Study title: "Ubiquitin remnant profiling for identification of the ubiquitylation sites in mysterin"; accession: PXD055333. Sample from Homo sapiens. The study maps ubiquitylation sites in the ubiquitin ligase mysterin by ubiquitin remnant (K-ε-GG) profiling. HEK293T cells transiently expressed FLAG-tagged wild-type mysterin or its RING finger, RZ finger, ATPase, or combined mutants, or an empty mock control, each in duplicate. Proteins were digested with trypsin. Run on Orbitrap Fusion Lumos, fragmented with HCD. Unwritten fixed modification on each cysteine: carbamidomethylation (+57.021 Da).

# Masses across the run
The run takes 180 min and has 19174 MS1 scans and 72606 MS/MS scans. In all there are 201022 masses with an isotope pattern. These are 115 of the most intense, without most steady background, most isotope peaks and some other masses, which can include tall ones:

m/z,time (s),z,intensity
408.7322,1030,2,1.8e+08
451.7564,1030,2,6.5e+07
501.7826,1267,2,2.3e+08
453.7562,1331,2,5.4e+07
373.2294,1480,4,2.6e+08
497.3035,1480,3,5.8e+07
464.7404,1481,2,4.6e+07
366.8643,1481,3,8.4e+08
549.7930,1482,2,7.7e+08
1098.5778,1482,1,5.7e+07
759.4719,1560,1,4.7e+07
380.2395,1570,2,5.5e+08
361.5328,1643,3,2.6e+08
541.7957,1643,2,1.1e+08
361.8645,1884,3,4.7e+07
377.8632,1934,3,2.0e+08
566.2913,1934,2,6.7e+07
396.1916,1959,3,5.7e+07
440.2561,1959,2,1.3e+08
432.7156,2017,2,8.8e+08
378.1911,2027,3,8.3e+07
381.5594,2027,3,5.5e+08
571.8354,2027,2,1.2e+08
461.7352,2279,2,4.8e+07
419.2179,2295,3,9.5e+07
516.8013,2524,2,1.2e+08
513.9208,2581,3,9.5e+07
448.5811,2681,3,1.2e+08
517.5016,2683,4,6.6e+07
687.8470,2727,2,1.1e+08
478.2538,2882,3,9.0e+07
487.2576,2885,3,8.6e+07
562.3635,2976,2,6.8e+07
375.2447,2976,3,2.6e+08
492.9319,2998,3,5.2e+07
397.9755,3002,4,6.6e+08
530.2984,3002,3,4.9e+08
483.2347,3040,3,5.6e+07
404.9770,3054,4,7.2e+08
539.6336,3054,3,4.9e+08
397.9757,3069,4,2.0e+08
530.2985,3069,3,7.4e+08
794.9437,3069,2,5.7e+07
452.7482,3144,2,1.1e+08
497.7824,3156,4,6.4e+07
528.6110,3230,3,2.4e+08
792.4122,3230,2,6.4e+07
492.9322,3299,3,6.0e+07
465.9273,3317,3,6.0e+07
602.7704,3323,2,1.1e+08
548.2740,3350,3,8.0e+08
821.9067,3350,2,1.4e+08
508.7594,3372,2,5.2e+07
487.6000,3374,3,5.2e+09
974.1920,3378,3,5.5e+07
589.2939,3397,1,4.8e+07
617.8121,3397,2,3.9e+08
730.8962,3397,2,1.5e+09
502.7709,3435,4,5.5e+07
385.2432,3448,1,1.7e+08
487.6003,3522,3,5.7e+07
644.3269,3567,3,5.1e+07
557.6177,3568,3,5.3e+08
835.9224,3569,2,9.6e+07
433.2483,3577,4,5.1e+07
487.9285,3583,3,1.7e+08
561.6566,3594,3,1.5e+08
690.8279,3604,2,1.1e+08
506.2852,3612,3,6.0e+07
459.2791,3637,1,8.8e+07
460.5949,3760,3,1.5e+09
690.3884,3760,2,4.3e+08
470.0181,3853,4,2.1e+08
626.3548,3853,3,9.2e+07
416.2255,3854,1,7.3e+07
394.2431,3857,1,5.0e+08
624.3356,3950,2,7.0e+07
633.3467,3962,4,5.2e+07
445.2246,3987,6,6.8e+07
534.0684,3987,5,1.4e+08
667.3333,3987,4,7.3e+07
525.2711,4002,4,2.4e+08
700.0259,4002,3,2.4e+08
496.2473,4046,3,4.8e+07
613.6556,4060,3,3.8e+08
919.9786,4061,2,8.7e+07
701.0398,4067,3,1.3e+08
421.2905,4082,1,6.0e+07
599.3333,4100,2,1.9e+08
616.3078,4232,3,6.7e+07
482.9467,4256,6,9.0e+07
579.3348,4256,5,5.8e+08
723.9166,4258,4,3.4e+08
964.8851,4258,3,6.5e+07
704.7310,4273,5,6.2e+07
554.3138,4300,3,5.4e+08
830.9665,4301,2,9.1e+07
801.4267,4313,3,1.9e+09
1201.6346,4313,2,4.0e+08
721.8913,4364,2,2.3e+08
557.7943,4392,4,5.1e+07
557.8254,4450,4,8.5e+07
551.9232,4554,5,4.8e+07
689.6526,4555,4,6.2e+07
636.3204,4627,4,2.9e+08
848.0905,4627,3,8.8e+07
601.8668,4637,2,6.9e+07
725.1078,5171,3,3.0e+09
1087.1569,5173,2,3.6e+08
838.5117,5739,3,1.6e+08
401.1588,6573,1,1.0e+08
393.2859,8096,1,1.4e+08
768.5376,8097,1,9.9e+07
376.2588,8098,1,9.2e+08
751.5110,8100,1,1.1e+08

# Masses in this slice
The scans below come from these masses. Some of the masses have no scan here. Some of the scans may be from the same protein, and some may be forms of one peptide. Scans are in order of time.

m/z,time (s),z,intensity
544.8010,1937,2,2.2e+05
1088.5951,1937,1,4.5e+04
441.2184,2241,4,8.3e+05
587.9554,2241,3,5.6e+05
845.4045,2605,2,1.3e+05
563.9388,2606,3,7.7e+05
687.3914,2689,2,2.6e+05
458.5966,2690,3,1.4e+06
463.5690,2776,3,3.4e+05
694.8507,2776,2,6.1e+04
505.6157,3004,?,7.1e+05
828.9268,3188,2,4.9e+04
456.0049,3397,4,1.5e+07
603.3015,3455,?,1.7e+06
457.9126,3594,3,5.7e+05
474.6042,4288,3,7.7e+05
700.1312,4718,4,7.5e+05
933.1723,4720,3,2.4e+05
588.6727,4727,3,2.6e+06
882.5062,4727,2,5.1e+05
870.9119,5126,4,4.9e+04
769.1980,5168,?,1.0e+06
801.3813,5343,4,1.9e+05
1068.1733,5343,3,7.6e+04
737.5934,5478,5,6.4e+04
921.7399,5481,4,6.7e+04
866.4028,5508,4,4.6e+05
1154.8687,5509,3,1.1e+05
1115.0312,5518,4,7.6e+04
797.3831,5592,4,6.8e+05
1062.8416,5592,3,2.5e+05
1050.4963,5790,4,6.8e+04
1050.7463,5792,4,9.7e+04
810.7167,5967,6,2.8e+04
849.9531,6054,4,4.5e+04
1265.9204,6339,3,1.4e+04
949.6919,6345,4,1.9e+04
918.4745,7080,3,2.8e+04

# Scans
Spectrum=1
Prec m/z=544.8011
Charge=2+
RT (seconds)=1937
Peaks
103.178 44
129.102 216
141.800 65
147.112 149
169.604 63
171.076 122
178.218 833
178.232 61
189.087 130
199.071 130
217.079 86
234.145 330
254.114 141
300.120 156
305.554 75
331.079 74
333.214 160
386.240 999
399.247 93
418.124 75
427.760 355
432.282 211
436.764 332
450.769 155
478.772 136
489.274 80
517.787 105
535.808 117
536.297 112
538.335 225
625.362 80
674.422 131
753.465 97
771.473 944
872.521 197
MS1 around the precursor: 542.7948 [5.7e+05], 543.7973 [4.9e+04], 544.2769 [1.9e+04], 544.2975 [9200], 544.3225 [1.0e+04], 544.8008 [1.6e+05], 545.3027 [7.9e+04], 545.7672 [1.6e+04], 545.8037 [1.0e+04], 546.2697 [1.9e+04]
Peak labels: y_1+ +K at 147.112 | y_2+ +S at 234.145 | y_3+ +V at 333.214 | y_4+ +V at 432.282 | y_5+ +K(gg) at 674.422 | y_6+ +P at 771.473 | y_6++ at 386.240 | y_7+ +T at 872.521 | y_7++ at 436.764 | b_2+ +ES at 217.079 | y_1-H2O+ at 129.102 | y_6-H2O+ at 753.465 | y_7-H2O++ at 427.760 | b_2-H2O+ at 199.071 | b_3-H2O+ at 300.120 | a_2+ at 189.087 | internal PK(gg)VV at 538.335
Sequence: ESTPK(gg)VVSK (confident)
From: Tubulin--tyrosine ligase-like protein 12 (TTLL12, Q14166)

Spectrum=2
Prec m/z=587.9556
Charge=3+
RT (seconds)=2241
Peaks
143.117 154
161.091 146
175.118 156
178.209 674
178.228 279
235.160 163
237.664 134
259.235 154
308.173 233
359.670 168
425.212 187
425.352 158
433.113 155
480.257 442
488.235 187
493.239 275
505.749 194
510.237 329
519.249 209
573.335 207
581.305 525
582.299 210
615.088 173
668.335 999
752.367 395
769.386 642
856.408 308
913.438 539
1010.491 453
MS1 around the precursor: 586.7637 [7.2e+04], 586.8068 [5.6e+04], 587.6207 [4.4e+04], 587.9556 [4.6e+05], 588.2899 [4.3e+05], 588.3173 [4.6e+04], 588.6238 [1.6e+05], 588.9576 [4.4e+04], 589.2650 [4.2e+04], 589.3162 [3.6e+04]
Peak labels: y_1+ +R at 175.118 | y_4+ +ASF at 480.257 | y_5+ +T at 581.305 | y_6+ +S at 668.335 | y_7+ +T at 769.386 | y_8+ +S at 856.408 | y_9+ +G at 913.438 | y_10+ +P at 1010.491 | y_10++ at 505.749 | b_3+ +VAH at 308.173 | b_5+ +SD at 510.237 | b_6+ +K(gg) at 752.367 | b_7++ +P at 425.212 | b_9-H2O++ at 488.235 | a_2+ at 143.117
Sequence: VAHSDK(gg)PGSTSTASFR (confident)
From: Vesicle-associated membrane protein-associated protein A (VAPA, Q9P0L0)

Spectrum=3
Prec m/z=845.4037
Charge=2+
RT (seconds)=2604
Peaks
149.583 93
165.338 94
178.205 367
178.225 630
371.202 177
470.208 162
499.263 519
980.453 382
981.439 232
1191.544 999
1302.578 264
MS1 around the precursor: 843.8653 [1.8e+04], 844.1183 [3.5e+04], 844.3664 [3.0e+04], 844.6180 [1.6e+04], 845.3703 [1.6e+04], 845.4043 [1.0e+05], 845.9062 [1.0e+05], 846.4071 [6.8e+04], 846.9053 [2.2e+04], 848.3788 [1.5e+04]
Peak labels: y_3+ +CYK at 470.208 | y_8+ at 980.453 | y_10+ +PN at 1191.544 | b_2+ +K(gg)Q at 371.202 | b_3+ +Q at 499.263 | y_11-NH3+ at 1302.578
Sequence: K(gg)QQPNPGNELCYK (fairly confident)
From: Tubulin--tyrosine ligase-like protein 12 (TTLL12, Q14166)

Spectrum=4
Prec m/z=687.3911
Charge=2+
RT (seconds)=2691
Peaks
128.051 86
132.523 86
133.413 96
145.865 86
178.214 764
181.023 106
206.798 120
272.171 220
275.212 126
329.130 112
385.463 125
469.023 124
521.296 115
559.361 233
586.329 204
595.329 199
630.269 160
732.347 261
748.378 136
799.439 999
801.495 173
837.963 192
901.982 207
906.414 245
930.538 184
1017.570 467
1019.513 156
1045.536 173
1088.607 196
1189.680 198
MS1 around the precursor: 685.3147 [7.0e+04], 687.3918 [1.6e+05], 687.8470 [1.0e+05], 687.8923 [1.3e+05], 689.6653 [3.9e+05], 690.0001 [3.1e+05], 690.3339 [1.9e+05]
Peak labels: y_5+ at 559.361 | y_6+ +K(gg) at 801.495 | y_7+ +E at 930.538 | y_8+ +S at 1017.570 | y_9+ +A at 1088.607 | y_10++ +T at 595.329 | y_10-H2O++ at 586.329
Sequence: IATASEK(gg)GTLIR (confident)
From: WD repeat domain phosphoinositide-interacting protein 3 (WDR45B, Q5MNZ6)

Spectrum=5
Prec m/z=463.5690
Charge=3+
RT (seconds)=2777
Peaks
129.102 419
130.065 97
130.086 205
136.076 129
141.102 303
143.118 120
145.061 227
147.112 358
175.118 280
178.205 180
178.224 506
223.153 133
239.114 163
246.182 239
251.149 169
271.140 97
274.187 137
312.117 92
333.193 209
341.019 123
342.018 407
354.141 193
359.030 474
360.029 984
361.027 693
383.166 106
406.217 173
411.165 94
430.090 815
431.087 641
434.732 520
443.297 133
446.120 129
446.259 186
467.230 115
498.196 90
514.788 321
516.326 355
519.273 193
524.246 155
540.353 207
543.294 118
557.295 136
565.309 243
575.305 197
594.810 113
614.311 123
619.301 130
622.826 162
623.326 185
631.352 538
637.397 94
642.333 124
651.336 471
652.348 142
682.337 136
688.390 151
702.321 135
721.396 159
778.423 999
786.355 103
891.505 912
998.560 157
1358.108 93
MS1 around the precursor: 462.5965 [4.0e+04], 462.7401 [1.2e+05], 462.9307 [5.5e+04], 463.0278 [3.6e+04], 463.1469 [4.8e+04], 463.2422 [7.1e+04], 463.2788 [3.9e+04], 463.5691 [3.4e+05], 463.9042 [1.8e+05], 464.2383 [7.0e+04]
Peak labels: y_1+ +R at 175.118 | y_2+ +V at 274.187 | y_3+ +K(gg) at 516.326 | y_4+ +D at 631.352 | y_5+ +F at 778.423 | y_6+ +L at 891.505 | y_6++ at 446.259 | y_7++ +H at 514.788 | y_8++ +T at 565.309 | y_9++ +D at 622.826 | y_10++ +G at 651.336 | b_2+ +SG at 145.061 | b_5+ +DTH at 498.196 | y_9-NH3++ at 614.311 | y_10-H2O++ at 642.333 | internal DTH at 354.141 | internal GDTH at 411.165 | y_9++ 13C at 623.326
Sequence: SGDTHLFDK(gg)VR (confident)
From: Phosphatidylinositol-3,5-bisphosphate 3-phosphatase MTMR14 (MTMR14, Q8NCE2)

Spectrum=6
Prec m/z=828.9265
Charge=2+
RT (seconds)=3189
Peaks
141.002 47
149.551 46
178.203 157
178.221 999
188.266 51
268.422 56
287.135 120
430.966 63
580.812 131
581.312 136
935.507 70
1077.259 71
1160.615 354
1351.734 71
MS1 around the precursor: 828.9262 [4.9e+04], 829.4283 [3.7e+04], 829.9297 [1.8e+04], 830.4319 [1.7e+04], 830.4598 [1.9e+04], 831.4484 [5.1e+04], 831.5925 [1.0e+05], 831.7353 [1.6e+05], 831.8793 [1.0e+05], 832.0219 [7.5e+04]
Peak labels: y_7+ at 935.507 | y_9+ +PQ at 1160.615 | y_9++ at 580.812 | internal TGQ at 287.135 | y_9++ 13C at 581.312
Sequence: (pyro)-QVTGQPQNASFVK(gg)R (tentative)
From: Torsin-1A-interacting protein 1 (TOR1AIP1, Q5JTV8), if the peptide is right

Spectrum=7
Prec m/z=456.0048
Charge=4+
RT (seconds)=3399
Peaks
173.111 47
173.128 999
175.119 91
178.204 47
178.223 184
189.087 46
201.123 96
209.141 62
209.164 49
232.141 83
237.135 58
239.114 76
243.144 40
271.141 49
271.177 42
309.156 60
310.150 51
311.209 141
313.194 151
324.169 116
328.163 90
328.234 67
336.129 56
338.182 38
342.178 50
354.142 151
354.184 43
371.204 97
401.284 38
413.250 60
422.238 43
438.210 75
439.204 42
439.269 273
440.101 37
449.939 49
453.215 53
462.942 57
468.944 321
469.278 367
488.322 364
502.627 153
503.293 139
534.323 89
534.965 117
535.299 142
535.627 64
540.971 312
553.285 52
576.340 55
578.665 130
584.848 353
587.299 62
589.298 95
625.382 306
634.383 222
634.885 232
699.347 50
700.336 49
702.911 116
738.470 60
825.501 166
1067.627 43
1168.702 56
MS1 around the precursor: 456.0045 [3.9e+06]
Peak labels: y_1+ +R at 175.119 | y_3+ +II at 401.284 | y_4+ +S at 488.322 | y_5+ +H at 625.382 | y_5++ at 313.194 | y_6+ +L at 738.470 | y_7+ +S at 825.501 | y_7++ at 413.250 | y_8+ +K(gg) at 1067.627 | y_8++ at 534.323 | y_9+ +T at 1168.702 | y_9++ at 584.848 | y_10++ +V at 634.383 | y_11++ +H at 702.911 | y_11+++ at 468.944 | y_12+++ +T at 502.627 | y_13+++ +D at 540.971 | y_14+++ +L at 578.665 | b_2+ +SL at 201.123 | y_2-NH3+ at 271.177 | y_9-NH3++ at 576.340 | a_2+ at 173.128 | internal HV-CO at 209.141 | internal HV at 237.135 | internal TH at 239.114 | internal THV at 338.182 | internal DTH at 354.142 | internal DTHV at 453.215 | y_11+++ 13C at 469.278 | y_10++ 13C at 634.885
Sequence: SLDTHVTK(gg)SLHSIIR (confident)
From: Tubulin--tyrosine ligase-like protein 12 (TTLL12, Q14166)

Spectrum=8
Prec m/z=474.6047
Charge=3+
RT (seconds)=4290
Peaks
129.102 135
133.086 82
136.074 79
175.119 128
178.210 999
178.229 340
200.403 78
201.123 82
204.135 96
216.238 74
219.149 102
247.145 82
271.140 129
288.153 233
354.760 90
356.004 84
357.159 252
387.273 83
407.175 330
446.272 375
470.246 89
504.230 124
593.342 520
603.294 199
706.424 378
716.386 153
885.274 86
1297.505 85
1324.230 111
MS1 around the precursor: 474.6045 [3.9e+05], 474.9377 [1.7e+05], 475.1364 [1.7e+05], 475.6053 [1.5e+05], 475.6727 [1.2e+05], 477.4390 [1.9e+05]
Peak labels: y_2+ +GK at 204.135 | y_3+ +K(gg) at 446.272 | y_4+ +F at 593.342 | y_5+ +L at 706.424 | b_2+ +FV at 247.145 | b_3+ +C at 407.175 | b_4+ +P at 504.230 | b_5+ +V at 603.294 | b_6+ +I at 716.386 | y_1-H2O+ at 129.102 | a_2+ at 219.149 | internal VCP at 357.159 | internal CPVI at 470.246
Sequence: FVCPVILFK(gg)GK (confident)
From: Phosphatidylinositol-3,5-bisphosphate 3-phosphatase MTMR14 (MTMR14, Q8NCE2)

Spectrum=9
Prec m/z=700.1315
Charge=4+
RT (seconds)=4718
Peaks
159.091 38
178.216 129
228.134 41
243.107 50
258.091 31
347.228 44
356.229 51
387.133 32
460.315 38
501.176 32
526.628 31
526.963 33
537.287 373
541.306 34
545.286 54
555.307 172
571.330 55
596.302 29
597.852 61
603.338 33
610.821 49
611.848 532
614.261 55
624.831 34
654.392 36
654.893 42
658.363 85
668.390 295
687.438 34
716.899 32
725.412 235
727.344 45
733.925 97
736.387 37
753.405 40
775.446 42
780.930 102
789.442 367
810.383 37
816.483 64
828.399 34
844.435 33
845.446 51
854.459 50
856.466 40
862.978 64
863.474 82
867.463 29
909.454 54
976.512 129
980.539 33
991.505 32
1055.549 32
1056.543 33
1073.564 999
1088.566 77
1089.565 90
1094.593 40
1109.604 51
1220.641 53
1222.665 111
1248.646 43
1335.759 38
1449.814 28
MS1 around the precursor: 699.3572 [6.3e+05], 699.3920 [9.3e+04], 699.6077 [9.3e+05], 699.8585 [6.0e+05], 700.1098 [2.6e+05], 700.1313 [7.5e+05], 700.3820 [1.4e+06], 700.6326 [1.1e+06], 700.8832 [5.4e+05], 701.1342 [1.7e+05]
Peak labels: y_3+ +TVK at 347.228 | y_4+ +L at 460.315 | y_6+ +NL at 687.438 | y_7+ +E at 816.483 | y_8+ +C at 976.512 | y_9+ +P at 1073.564 | y_9++ at 537.287 | y_10+ +F at 1220.641 | y_10++ at 610.821 | b_2+ +K(gg)L at 356.229 | b_6+ at 856.466 | b_9+ +PGV at 1109.604 | b_9++ at 555.307 | b_10++ +L at 611.848 | b_11+ +L at 1335.759 | b_11++ at 668.390 | b_12+ +N at 1449.814 | b_12++ at 725.412 | b_13++ +Q at 789.442 | b_13+++ at 526.628 | b_14++ +F at 862.978 | b_16++ +PC at 991.505 | y_9-H2O+ at 1055.549 | y_9-NH3+ at 1056.543 | b_10-NH3++ at 603.338 | b_12-NH3++ at 716.899 | b_13-NH3++ at 780.930 | b_14-NH3++ at 854.459 | internal LN at 228.134 | internal NQ at 243.107 | internal PC at 258.091 | internal PCE at 387.133 | internal PCEN at 501.176 | internal PCENL at 614.261 | internal PCENLL at 727.344 | b_13+++ 13C at 526.963 | b_14++ 13C at 863.474
Sequence: K(gg)LSQERPGVLLNQFPCENLLTVK (confident)
From: Tubulin--tyrosine ligase-like protein 12 (TTLL12, Q14166)

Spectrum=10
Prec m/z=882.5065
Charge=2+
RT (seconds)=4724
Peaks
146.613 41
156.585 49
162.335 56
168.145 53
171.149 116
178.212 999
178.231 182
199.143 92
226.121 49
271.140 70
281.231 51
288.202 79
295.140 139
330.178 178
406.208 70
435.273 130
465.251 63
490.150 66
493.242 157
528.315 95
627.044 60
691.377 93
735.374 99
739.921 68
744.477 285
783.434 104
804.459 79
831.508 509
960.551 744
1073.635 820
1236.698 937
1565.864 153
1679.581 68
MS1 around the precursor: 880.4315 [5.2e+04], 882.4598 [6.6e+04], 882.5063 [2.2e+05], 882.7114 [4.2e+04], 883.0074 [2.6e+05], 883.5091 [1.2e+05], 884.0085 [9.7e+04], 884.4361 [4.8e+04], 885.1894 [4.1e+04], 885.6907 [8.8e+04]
Peak labels: y_2+ +LR at 288.202 | y_3+ +F at 435.273 | y_6+ +PVL at 744.477 | y_7+ +S at 831.508 | y_8+ +E at 960.551 | y_9+ +I at 1073.635 | y_10+ +Y at 1236.698 | y_11++ +K(gg) at 739.921 | y_12+ +S at 1565.864 | y_12++ at 783.434 | b_2+ +VV at 199.143 | b_4+ +SK(gg) at 528.315 | b_5+ +Y at 691.377 | b_6+ +I at 804.459 | a_2+ at 171.149 | internal SK(gg) at 330.178 | internal K(gg)Y at 406.208 | internal SK(gg)Y at 493.242
Sequence: VVSK(gg)YIESPVLFLR (confident)
From: Tubulin--tyrosine ligase-like protein 12 (TTLL12, Q14166)

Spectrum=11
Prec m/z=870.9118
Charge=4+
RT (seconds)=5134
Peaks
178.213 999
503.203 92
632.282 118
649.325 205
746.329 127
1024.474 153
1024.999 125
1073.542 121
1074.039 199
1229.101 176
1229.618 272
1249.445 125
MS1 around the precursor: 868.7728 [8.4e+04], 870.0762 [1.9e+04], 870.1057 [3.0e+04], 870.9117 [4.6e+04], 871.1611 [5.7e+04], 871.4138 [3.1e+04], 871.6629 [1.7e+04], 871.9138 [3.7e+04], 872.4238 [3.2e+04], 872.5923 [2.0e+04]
Peak labels: y_5+ at 649.325 | y_16++ at 1073.542 | y_19++ +PDV at 1229.101 | b_5+ at 632.282 | b_6+ +N at 746.329 | y_16++ 13C at 1074.039
Sequence: HFTVM(ox)NYDPDVVLK(gg)QVHCEEFIPEFEK (tentative)
From: Tubulin--tyrosine ligase-like protein 12 (TTLL12, Q14166), if the peptide is right

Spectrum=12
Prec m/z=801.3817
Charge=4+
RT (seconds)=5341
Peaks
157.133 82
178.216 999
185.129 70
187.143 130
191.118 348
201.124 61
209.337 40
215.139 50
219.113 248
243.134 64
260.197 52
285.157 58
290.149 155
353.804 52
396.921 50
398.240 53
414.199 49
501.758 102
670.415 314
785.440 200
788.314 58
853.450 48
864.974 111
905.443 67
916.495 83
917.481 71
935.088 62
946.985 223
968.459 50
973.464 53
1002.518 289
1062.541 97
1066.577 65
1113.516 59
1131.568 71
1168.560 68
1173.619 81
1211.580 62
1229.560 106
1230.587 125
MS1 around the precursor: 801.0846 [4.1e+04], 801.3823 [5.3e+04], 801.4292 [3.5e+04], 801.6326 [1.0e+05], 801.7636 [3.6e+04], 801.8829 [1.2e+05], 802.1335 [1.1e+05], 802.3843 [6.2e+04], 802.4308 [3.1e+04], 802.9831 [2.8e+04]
Peak labels: y_2+ +LK at 260.197 | y_6+ at 670.415 | y_7+ +D at 785.440 | y_9+ +NY at 1062.541 | y_19++ at 1229.560 | b_2+ +AF at 219.113 | b_3+ +A at 290.149 | a_2+ at 191.118 | internal ALND at 414.199
Sequence: AFALNDLDDYEK(gg)HFTVM(ox)NYDPDVVLK (fairly confident)
From: Tubulin--tyrosine ligase-like protein 12 (TTLL12, Q14166)

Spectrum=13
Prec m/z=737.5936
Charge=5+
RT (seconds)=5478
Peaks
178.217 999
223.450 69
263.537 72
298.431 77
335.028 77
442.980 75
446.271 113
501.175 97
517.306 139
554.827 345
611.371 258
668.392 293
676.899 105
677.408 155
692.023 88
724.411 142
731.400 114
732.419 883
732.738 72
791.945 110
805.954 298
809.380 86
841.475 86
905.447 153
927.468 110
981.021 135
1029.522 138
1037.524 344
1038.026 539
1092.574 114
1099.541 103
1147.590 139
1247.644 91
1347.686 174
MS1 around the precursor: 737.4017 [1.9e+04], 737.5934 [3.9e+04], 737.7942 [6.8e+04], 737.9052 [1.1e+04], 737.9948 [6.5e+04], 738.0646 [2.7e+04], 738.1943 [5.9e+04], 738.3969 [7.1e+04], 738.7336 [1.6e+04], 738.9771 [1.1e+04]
Peak labels: y_4+ at 446.271 | y_5+ +A at 517.306 | y_8+ +DCL at 905.447 | y_9+ +K(gg) at 1147.590 | y_17++ at 1037.524 | y_17+++ at 692.023 | b_10++ at 554.827 | b_11++ +L at 611.371 | b_12++ +N at 668.392 | b_13++ +Q at 732.419 | b_14++ +F at 805.954 | b_6-H2O+ at 724.411 | internal PCEN at 501.175 | y_17++ 13C at 1038.026
Sequence: KLSQERPGVLLNQFPCENLLTVK(gg)DCLASIAR (fairly confident)
From: Tubulin--tyrosine ligase-like protein 12 (TTLL12, Q14166)

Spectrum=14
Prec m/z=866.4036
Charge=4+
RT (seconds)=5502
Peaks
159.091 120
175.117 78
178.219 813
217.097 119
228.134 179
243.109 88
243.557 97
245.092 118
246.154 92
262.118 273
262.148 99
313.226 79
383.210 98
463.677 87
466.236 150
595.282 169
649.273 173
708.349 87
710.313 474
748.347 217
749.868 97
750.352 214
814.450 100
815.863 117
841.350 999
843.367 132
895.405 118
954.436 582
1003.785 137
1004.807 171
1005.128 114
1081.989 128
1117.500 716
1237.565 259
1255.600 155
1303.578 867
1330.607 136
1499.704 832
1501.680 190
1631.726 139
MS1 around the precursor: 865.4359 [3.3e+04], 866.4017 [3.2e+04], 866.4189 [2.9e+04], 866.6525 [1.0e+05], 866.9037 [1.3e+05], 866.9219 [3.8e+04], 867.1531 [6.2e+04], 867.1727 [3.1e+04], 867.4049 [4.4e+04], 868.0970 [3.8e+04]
Peak labels: y_1+ +R at 175.117 | y_2+ +S at 262.148 | y_4+ +FG at 466.236 | y_5+ +E at 595.282 | y_6+ +D at 710.313 | y_7+ +M at 841.350 | y_8+ +I at 954.436 | y_9+ +Y at 1117.500 | y_10+ +W at 1303.578 | y_12+ +PV at 1499.704 | y_12++ at 750.352 | y_13++ +M at 815.863 | b_2+ +FN at 262.118 | b_2-NH3+ at 245.092 | internal NQ at 243.109 | internal PVW at 383.210 | immonium W at 159.091
Sequence: FNQTYQLAHGTAEEK(gg)MPVWYIMDEFGSR (fairly confident)
From: Tubulin--tyrosine ligase-like protein 12 (TTLL12, Q14166)

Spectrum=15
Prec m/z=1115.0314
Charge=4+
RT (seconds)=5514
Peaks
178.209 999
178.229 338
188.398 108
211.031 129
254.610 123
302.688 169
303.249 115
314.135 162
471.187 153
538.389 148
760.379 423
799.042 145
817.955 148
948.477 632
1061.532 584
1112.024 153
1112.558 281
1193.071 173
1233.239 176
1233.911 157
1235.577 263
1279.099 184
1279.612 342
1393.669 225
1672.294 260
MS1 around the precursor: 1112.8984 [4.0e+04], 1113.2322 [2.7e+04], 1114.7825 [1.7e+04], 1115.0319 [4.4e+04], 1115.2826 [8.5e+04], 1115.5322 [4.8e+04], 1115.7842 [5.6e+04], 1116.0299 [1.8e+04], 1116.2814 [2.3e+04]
Peak labels: y_16++ at 948.477 | y_18++ +PE at 1061.532 | y_21++ +SCT at 1235.577 | y_22++ +S at 1279.099 | b_5+ at 760.379 | internal PTD at 314.135
Sequence: K(gg)CMLLPWAPTDMLDLSSCTPEPPAEHYQAILEENKEK at M+1 (tentative)
From: Tubulin--tyrosine ligase-like protein 12 (TTLL12, Q14166), if the peptide is right

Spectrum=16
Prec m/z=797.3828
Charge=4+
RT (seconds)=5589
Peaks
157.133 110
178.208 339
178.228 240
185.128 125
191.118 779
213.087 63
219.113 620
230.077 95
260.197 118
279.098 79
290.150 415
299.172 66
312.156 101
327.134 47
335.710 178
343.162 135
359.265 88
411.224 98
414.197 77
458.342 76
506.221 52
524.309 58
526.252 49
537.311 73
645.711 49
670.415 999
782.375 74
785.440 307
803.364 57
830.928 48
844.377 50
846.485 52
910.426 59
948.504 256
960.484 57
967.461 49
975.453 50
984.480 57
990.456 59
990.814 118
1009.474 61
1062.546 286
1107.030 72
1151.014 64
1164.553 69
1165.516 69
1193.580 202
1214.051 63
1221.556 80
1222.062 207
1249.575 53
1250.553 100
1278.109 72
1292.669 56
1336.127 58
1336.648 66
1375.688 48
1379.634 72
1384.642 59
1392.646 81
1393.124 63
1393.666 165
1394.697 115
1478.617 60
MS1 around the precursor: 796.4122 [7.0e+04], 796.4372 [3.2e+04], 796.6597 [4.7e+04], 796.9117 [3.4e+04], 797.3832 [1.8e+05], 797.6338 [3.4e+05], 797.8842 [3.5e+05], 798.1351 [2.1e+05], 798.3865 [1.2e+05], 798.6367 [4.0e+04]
Compared with scan 12, the neutral mass is about 16.00 Da lighter. Shared peaks include scan 12's b_2+, b_3+, y_2+, y_6+, y_7+ and y_9+.
Peak labels: y_2+ +LK at 260.197 | y_3+ +V at 359.265 | y_6+ +PDV at 670.415 | y_6++ at 335.710 | y_7+ +D at 785.440 | y_8+ +Y at 948.504 | y_9+ +N at 1062.546 | y_10+ +M at 1193.580 | y_15++ at 960.484 | y_20++ at 1278.109 | y_22++ +ND at 1392.646 | b_2+ +AF at 219.113 | b_3+ +A at 290.150 | y_12-H2O+ at 1375.688 | a_2+ at 191.118 | internal AL-CO at 157.133 | internal AL at 185.128 | internal DP at 213.087 | internal ND at 230.077 | internal DY at 279.098 | internal ALN at 299.172 | internal PDV at 312.156 | internal LND at 343.162 | internal PDVV at 411.224 | internal ALND at 414.197 | internal PDVVL at 524.309
Sequence: AFALNDLDDYEK(gg)HFTVMNYDPDVVLK (confident)
From: Tubulin--tyrosine ligase-like protein 12 (TTLL12, Q14166)

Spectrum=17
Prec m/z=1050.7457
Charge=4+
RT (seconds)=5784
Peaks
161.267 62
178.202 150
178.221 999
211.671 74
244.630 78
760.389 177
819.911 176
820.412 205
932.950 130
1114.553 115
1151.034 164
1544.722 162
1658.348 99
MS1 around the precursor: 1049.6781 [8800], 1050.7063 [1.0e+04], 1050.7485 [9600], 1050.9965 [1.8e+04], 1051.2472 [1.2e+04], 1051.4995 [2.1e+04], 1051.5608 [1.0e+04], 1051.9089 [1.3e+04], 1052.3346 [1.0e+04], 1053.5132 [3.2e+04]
Peak labels: y_14++ at 819.911 | y_16++ +PE at 932.950 | b_5+ at 760.389 | b_8+ +PWA at 1114.553 | y_14++ 13C at 820.412
Sequence: K(gg)CMLLPWAPTDMLDLSSCTPEPPAEHYQAILEENK at M+1 (tentative)
From: Tubulin--tyrosine ligase-like protein 12 (TTLL12, Q14166), if the peptide is right

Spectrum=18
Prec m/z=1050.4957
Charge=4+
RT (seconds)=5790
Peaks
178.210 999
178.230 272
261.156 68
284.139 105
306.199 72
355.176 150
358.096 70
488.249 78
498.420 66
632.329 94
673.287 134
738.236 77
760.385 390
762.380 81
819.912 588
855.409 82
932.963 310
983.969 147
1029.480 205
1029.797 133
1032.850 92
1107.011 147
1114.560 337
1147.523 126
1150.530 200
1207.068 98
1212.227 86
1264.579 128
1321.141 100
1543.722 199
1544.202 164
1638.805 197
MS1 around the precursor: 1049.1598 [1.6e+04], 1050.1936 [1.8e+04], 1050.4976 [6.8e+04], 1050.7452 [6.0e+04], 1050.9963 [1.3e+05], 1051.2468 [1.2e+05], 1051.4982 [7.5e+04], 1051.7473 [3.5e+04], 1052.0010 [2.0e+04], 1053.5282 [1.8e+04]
Peak labels: y_2+ +NK at 261.156 | y_5+ +LEE at 632.329 | y_14+ at 1638.805 | y_14++ at 819.912 | y_16++ +PE at 932.963 | y_19++ +SCT at 1107.011 | y_20++ +S at 1150.530 | y_21++ +L at 1207.068 | y_22++ +D at 1264.579 | y_23++ +L at 1321.141 | b_5+ at 760.385 | b_8+ +PWA at 1114.560 | y_13-H2O++ at 762.380 | internal PW at 284.139 | internal PWA at 355.176 | internal PTDMLD at 673.287
Sequence: K(gg)CMLLPWAPTDMLDLSSCTPEPPAEHYQAILEENK (fairly confident)
From: Tubulin--tyrosine ligase-like protein 12 (TTLL12, Q14166)

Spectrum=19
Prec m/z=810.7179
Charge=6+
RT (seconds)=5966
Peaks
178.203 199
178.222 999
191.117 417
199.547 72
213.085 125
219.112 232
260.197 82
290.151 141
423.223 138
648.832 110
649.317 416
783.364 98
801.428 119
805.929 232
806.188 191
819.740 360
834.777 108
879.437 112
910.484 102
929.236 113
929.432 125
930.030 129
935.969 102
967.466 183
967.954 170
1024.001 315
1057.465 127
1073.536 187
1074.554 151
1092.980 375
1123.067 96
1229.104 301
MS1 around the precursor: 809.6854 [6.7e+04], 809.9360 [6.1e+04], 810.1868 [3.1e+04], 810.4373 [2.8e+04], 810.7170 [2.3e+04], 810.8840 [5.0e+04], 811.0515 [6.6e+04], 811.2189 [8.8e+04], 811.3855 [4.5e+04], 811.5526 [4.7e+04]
Peak labels: y_3+ +FEK at 423.223 | y_5+ +PE at 649.317 | y_14++ at 967.466 | y_15++ +L at 1024.001 | y_16++ +V at 1073.536 | y_17++ +V at 1123.067 | y_19++ +PD at 1229.104 | y_19+++ at 819.740 | b_2+ +AF at 219.112 | b_3+ +A at 290.151 | a_2+ at 191.117 | internal DP at 213.085
Sequence: AFALNDLDDYEKHFTVMNYDPDVVLK(gg)QVHCEEFIPEFEK (tentative)
From: Tubulin--tyrosine ligase-like protein 12 (TTLL12, Q14166), if the peptide is right

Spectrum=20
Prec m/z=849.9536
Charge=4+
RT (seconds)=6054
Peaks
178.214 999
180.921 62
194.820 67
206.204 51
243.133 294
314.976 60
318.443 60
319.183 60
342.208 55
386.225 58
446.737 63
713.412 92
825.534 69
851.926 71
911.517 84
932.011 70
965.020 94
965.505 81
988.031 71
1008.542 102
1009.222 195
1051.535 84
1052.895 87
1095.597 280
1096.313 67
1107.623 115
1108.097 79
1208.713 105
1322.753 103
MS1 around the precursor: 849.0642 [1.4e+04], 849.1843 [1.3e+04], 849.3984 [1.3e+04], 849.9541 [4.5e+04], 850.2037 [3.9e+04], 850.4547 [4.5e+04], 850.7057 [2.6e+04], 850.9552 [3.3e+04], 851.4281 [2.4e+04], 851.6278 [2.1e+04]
Peak labels: y_6+ at 713.412 | y_8+ +PT at 911.517 | y_10+ +PS at 1095.597 | y_28+++ at 1008.542 | b_2+ +IE at 243.133 | b_9-H2O+ at 1051.535
Sequence: IEMPGEVK(gg)ADPAALMASLHLLPSPTPNLEIK (tentative)
From: Retinal dehydrogenase 2 (ALDH1A2, O94788), if the peptide is right

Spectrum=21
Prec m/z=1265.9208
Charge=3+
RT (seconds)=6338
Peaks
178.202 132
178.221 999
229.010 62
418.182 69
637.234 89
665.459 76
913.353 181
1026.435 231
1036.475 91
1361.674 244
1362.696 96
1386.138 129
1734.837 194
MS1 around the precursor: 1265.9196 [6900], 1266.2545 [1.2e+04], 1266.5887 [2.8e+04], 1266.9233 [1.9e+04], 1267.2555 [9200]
Peak labels: y_11+ at 1361.674 | y_14+ +PEF at 1734.837 | b_5+ at 637.234 | b_7+ +EF at 913.353 | b_8+ +I at 1026.435
Sequence: (pyro)-QVHCEEFIPEFEK(gg)QYPEFPWTDVQAEIFR (tentative)
From: Tubulin--tyrosine ligase-like protein 12 (TTLL12, Q14166), if the peptide is right

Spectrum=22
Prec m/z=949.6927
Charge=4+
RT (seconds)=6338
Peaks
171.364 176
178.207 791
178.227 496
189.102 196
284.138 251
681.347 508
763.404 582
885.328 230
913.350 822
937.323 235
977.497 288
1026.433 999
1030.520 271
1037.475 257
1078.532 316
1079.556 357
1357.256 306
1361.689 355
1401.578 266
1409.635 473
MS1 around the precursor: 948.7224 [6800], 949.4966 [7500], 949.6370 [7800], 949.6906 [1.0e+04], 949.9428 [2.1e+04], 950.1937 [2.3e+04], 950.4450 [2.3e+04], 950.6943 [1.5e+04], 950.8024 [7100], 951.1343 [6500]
Peak labels: y_6+ at 763.404 | y_8+ +DV at 977.497 | y_9+ +T at 1078.532 | y_11+ +PW at 1361.689 | y_11++ at 681.347 | b_7+ at 913.350 | b_8+ +I at 1026.433 | internal PW at 284.138
Sequence: (pyro)-QVHCEEFIPEFEK(gg)QYPEFPWTDVQAEIFR (tentative)
From: Tubulin--tyrosine ligase-like protein 12 (TTLL12, Q14166), if the peptide is right

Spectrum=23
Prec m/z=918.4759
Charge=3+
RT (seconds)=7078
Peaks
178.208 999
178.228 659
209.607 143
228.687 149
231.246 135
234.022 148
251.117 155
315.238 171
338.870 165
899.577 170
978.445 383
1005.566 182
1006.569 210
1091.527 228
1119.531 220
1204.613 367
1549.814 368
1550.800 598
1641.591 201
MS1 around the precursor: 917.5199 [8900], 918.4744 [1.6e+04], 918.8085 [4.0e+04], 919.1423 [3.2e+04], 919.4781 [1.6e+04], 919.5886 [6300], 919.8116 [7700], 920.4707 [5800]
Peak labels: y_8+ at 1005.566 | y_12+ at 1549.814 | b_9+ at 978.445 | b_10+ +I at 1091.527 | b_11+ +I at 1204.613 | y_8+ 13C at 1006.569
Sequence: HEPIGVCGQIIPWNFPLLMFAWK (tentative)
From: Retinal dehydrogenase 2 (ALDH1A2, O94788), if the peptide is right

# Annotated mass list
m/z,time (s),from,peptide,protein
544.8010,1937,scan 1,ESTPK(gg)VVSK,TTLL12
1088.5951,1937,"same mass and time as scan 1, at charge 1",ESTPK(gg)VVSK,TTLL12
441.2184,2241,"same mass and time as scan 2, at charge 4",VAHSDK(gg)PGSTSTASFR,VAPA
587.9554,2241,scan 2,VAHSDK(gg)PGSTSTASFR,VAPA
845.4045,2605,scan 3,K(gg)QQPNPGNELCYK,TTLL12
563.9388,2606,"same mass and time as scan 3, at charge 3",K(gg)QQPNPGNELCYK,TTLL12
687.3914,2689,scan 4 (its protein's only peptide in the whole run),IATASEK(gg)GTLIR,WDR45B (rests on one peptide)
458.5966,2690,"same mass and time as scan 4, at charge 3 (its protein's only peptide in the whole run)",IATASEK(gg)GTLIR,WDR45B (rests on one peptide)
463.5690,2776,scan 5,SGDTHLFDK(gg)VR,MTMR14
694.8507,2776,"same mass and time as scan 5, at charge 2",SGDTHLFDK(gg)VR,MTMR14
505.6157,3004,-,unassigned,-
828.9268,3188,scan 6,(pyro)-QVTGQPQNASFVK(gg)R (uncertain),"TOR1AIP1, if the peptide is right"
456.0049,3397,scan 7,SLDTHVTK(gg)SLHSIIR,TTLL12
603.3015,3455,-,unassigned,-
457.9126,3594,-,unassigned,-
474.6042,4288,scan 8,FVCPVILFK(gg)GK,MTMR14
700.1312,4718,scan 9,K(gg)LSQERPGVLLNQFPCENLLTVK,TTLL12
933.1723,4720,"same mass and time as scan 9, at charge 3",K(gg)LSQERPGVLLNQFPCENLLTVK,TTLL12
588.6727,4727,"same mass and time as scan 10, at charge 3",VVSK(gg)YIESPVLFLR,TTLL12
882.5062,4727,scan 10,VVSK(gg)YIESPVLFLR,TTLL12
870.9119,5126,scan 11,HFTVM(ox)NYDPDVVLK(gg)QVHCEEFIPEFEK (uncertain),"TTLL12, if the peptide is right"
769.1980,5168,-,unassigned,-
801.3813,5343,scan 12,AFALNDLDDYEK(gg)HFTVM(ox)NYDPDVVLK,TTLL12
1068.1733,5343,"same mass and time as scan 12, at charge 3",AFALNDLDDYEK(gg)HFTVM(ox)NYDPDVVLK,TTLL12
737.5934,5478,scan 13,KLSQERPGVLLNQFPCENLLTVK(gg)DCLASIAR,TTLL12
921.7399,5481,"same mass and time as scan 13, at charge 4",KLSQERPGVLLNQFPCENLLTVK(gg)DCLASIAR,TTLL12
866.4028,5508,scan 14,FNQTYQLAHGTAEEK(gg)MPVWYIMDEFGSR,TTLL12
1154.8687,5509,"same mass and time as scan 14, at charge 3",FNQTYQLAHGTAEEK(gg)MPVWYIMDEFGSR,TTLL12
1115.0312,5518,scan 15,K(gg)CMLLPWAPTDMLDLSSCTPEPPAEHYQAILEENKEK at M+1 (uncertain),"TTLL12, if the peptide is right"
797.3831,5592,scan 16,AFALNDLDDYEK(gg)HFTVMNYDPDVVLK,TTLL12
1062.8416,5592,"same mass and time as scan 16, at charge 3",AFALNDLDDYEK(gg)HFTVMNYDPDVVLK,TTLL12
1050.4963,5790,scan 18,K(gg)CMLLPWAPTDMLDLSSCTPEPPAEHYQAILEENK,TTLL12
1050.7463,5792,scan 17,K(gg)CMLLPWAPTDMLDLSSCTPEPPAEHYQAILEENK at M+1 (uncertain),"TTLL12, if the peptide is right"
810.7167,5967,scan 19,AFALNDLDDYEKHFTVMNYDPDVVLK(gg)QVHCEEFIPEFEK (uncertain),"TTLL12, if the peptide is right"
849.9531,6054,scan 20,IEMPGEVK(gg)ADPAALMASLHLLPSPTPNLEIK (uncertain),"ALDH1A2, if the peptide is right"
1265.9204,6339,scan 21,(pyro)-QVHCEEFIPEFEK(gg)QYPEFPWTDVQAEIFR (uncertain),"TTLL12, if the peptide is right"
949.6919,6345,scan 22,(pyro)-QVHCEEFIPEFEK(gg)QYPEFPWTDVQAEIFR (uncertain),"TTLL12, if the peptide is right"
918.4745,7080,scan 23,HEPIGVCGQIIPWNFPLLMFAWK (uncertain),"ALDH1A2, if the peptide is right"

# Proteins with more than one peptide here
- Scans 1, 3, 7, 9, 10, 12, 13, 14, 16 and 18: 9 peptides of Tubulin--tyrosine ligase-like protein 12 (TTLL12, Q14166). These scans cover residues 88-100, 173-200, 253-287, 346-376, 426-440, 443-461 and 499-524 of its 644 residues. Scans 11, 15, 17, 19, 21 and 22 may belong here too.
- Scans 5 and 8: 2 peptides of Phosphatidylinositol-3,5-bisphosphate 3-phosphatase MTMR14 (MTMR14, Q8NCE2). These scans cover residues 129-139 and 186-196 of its 650 residues.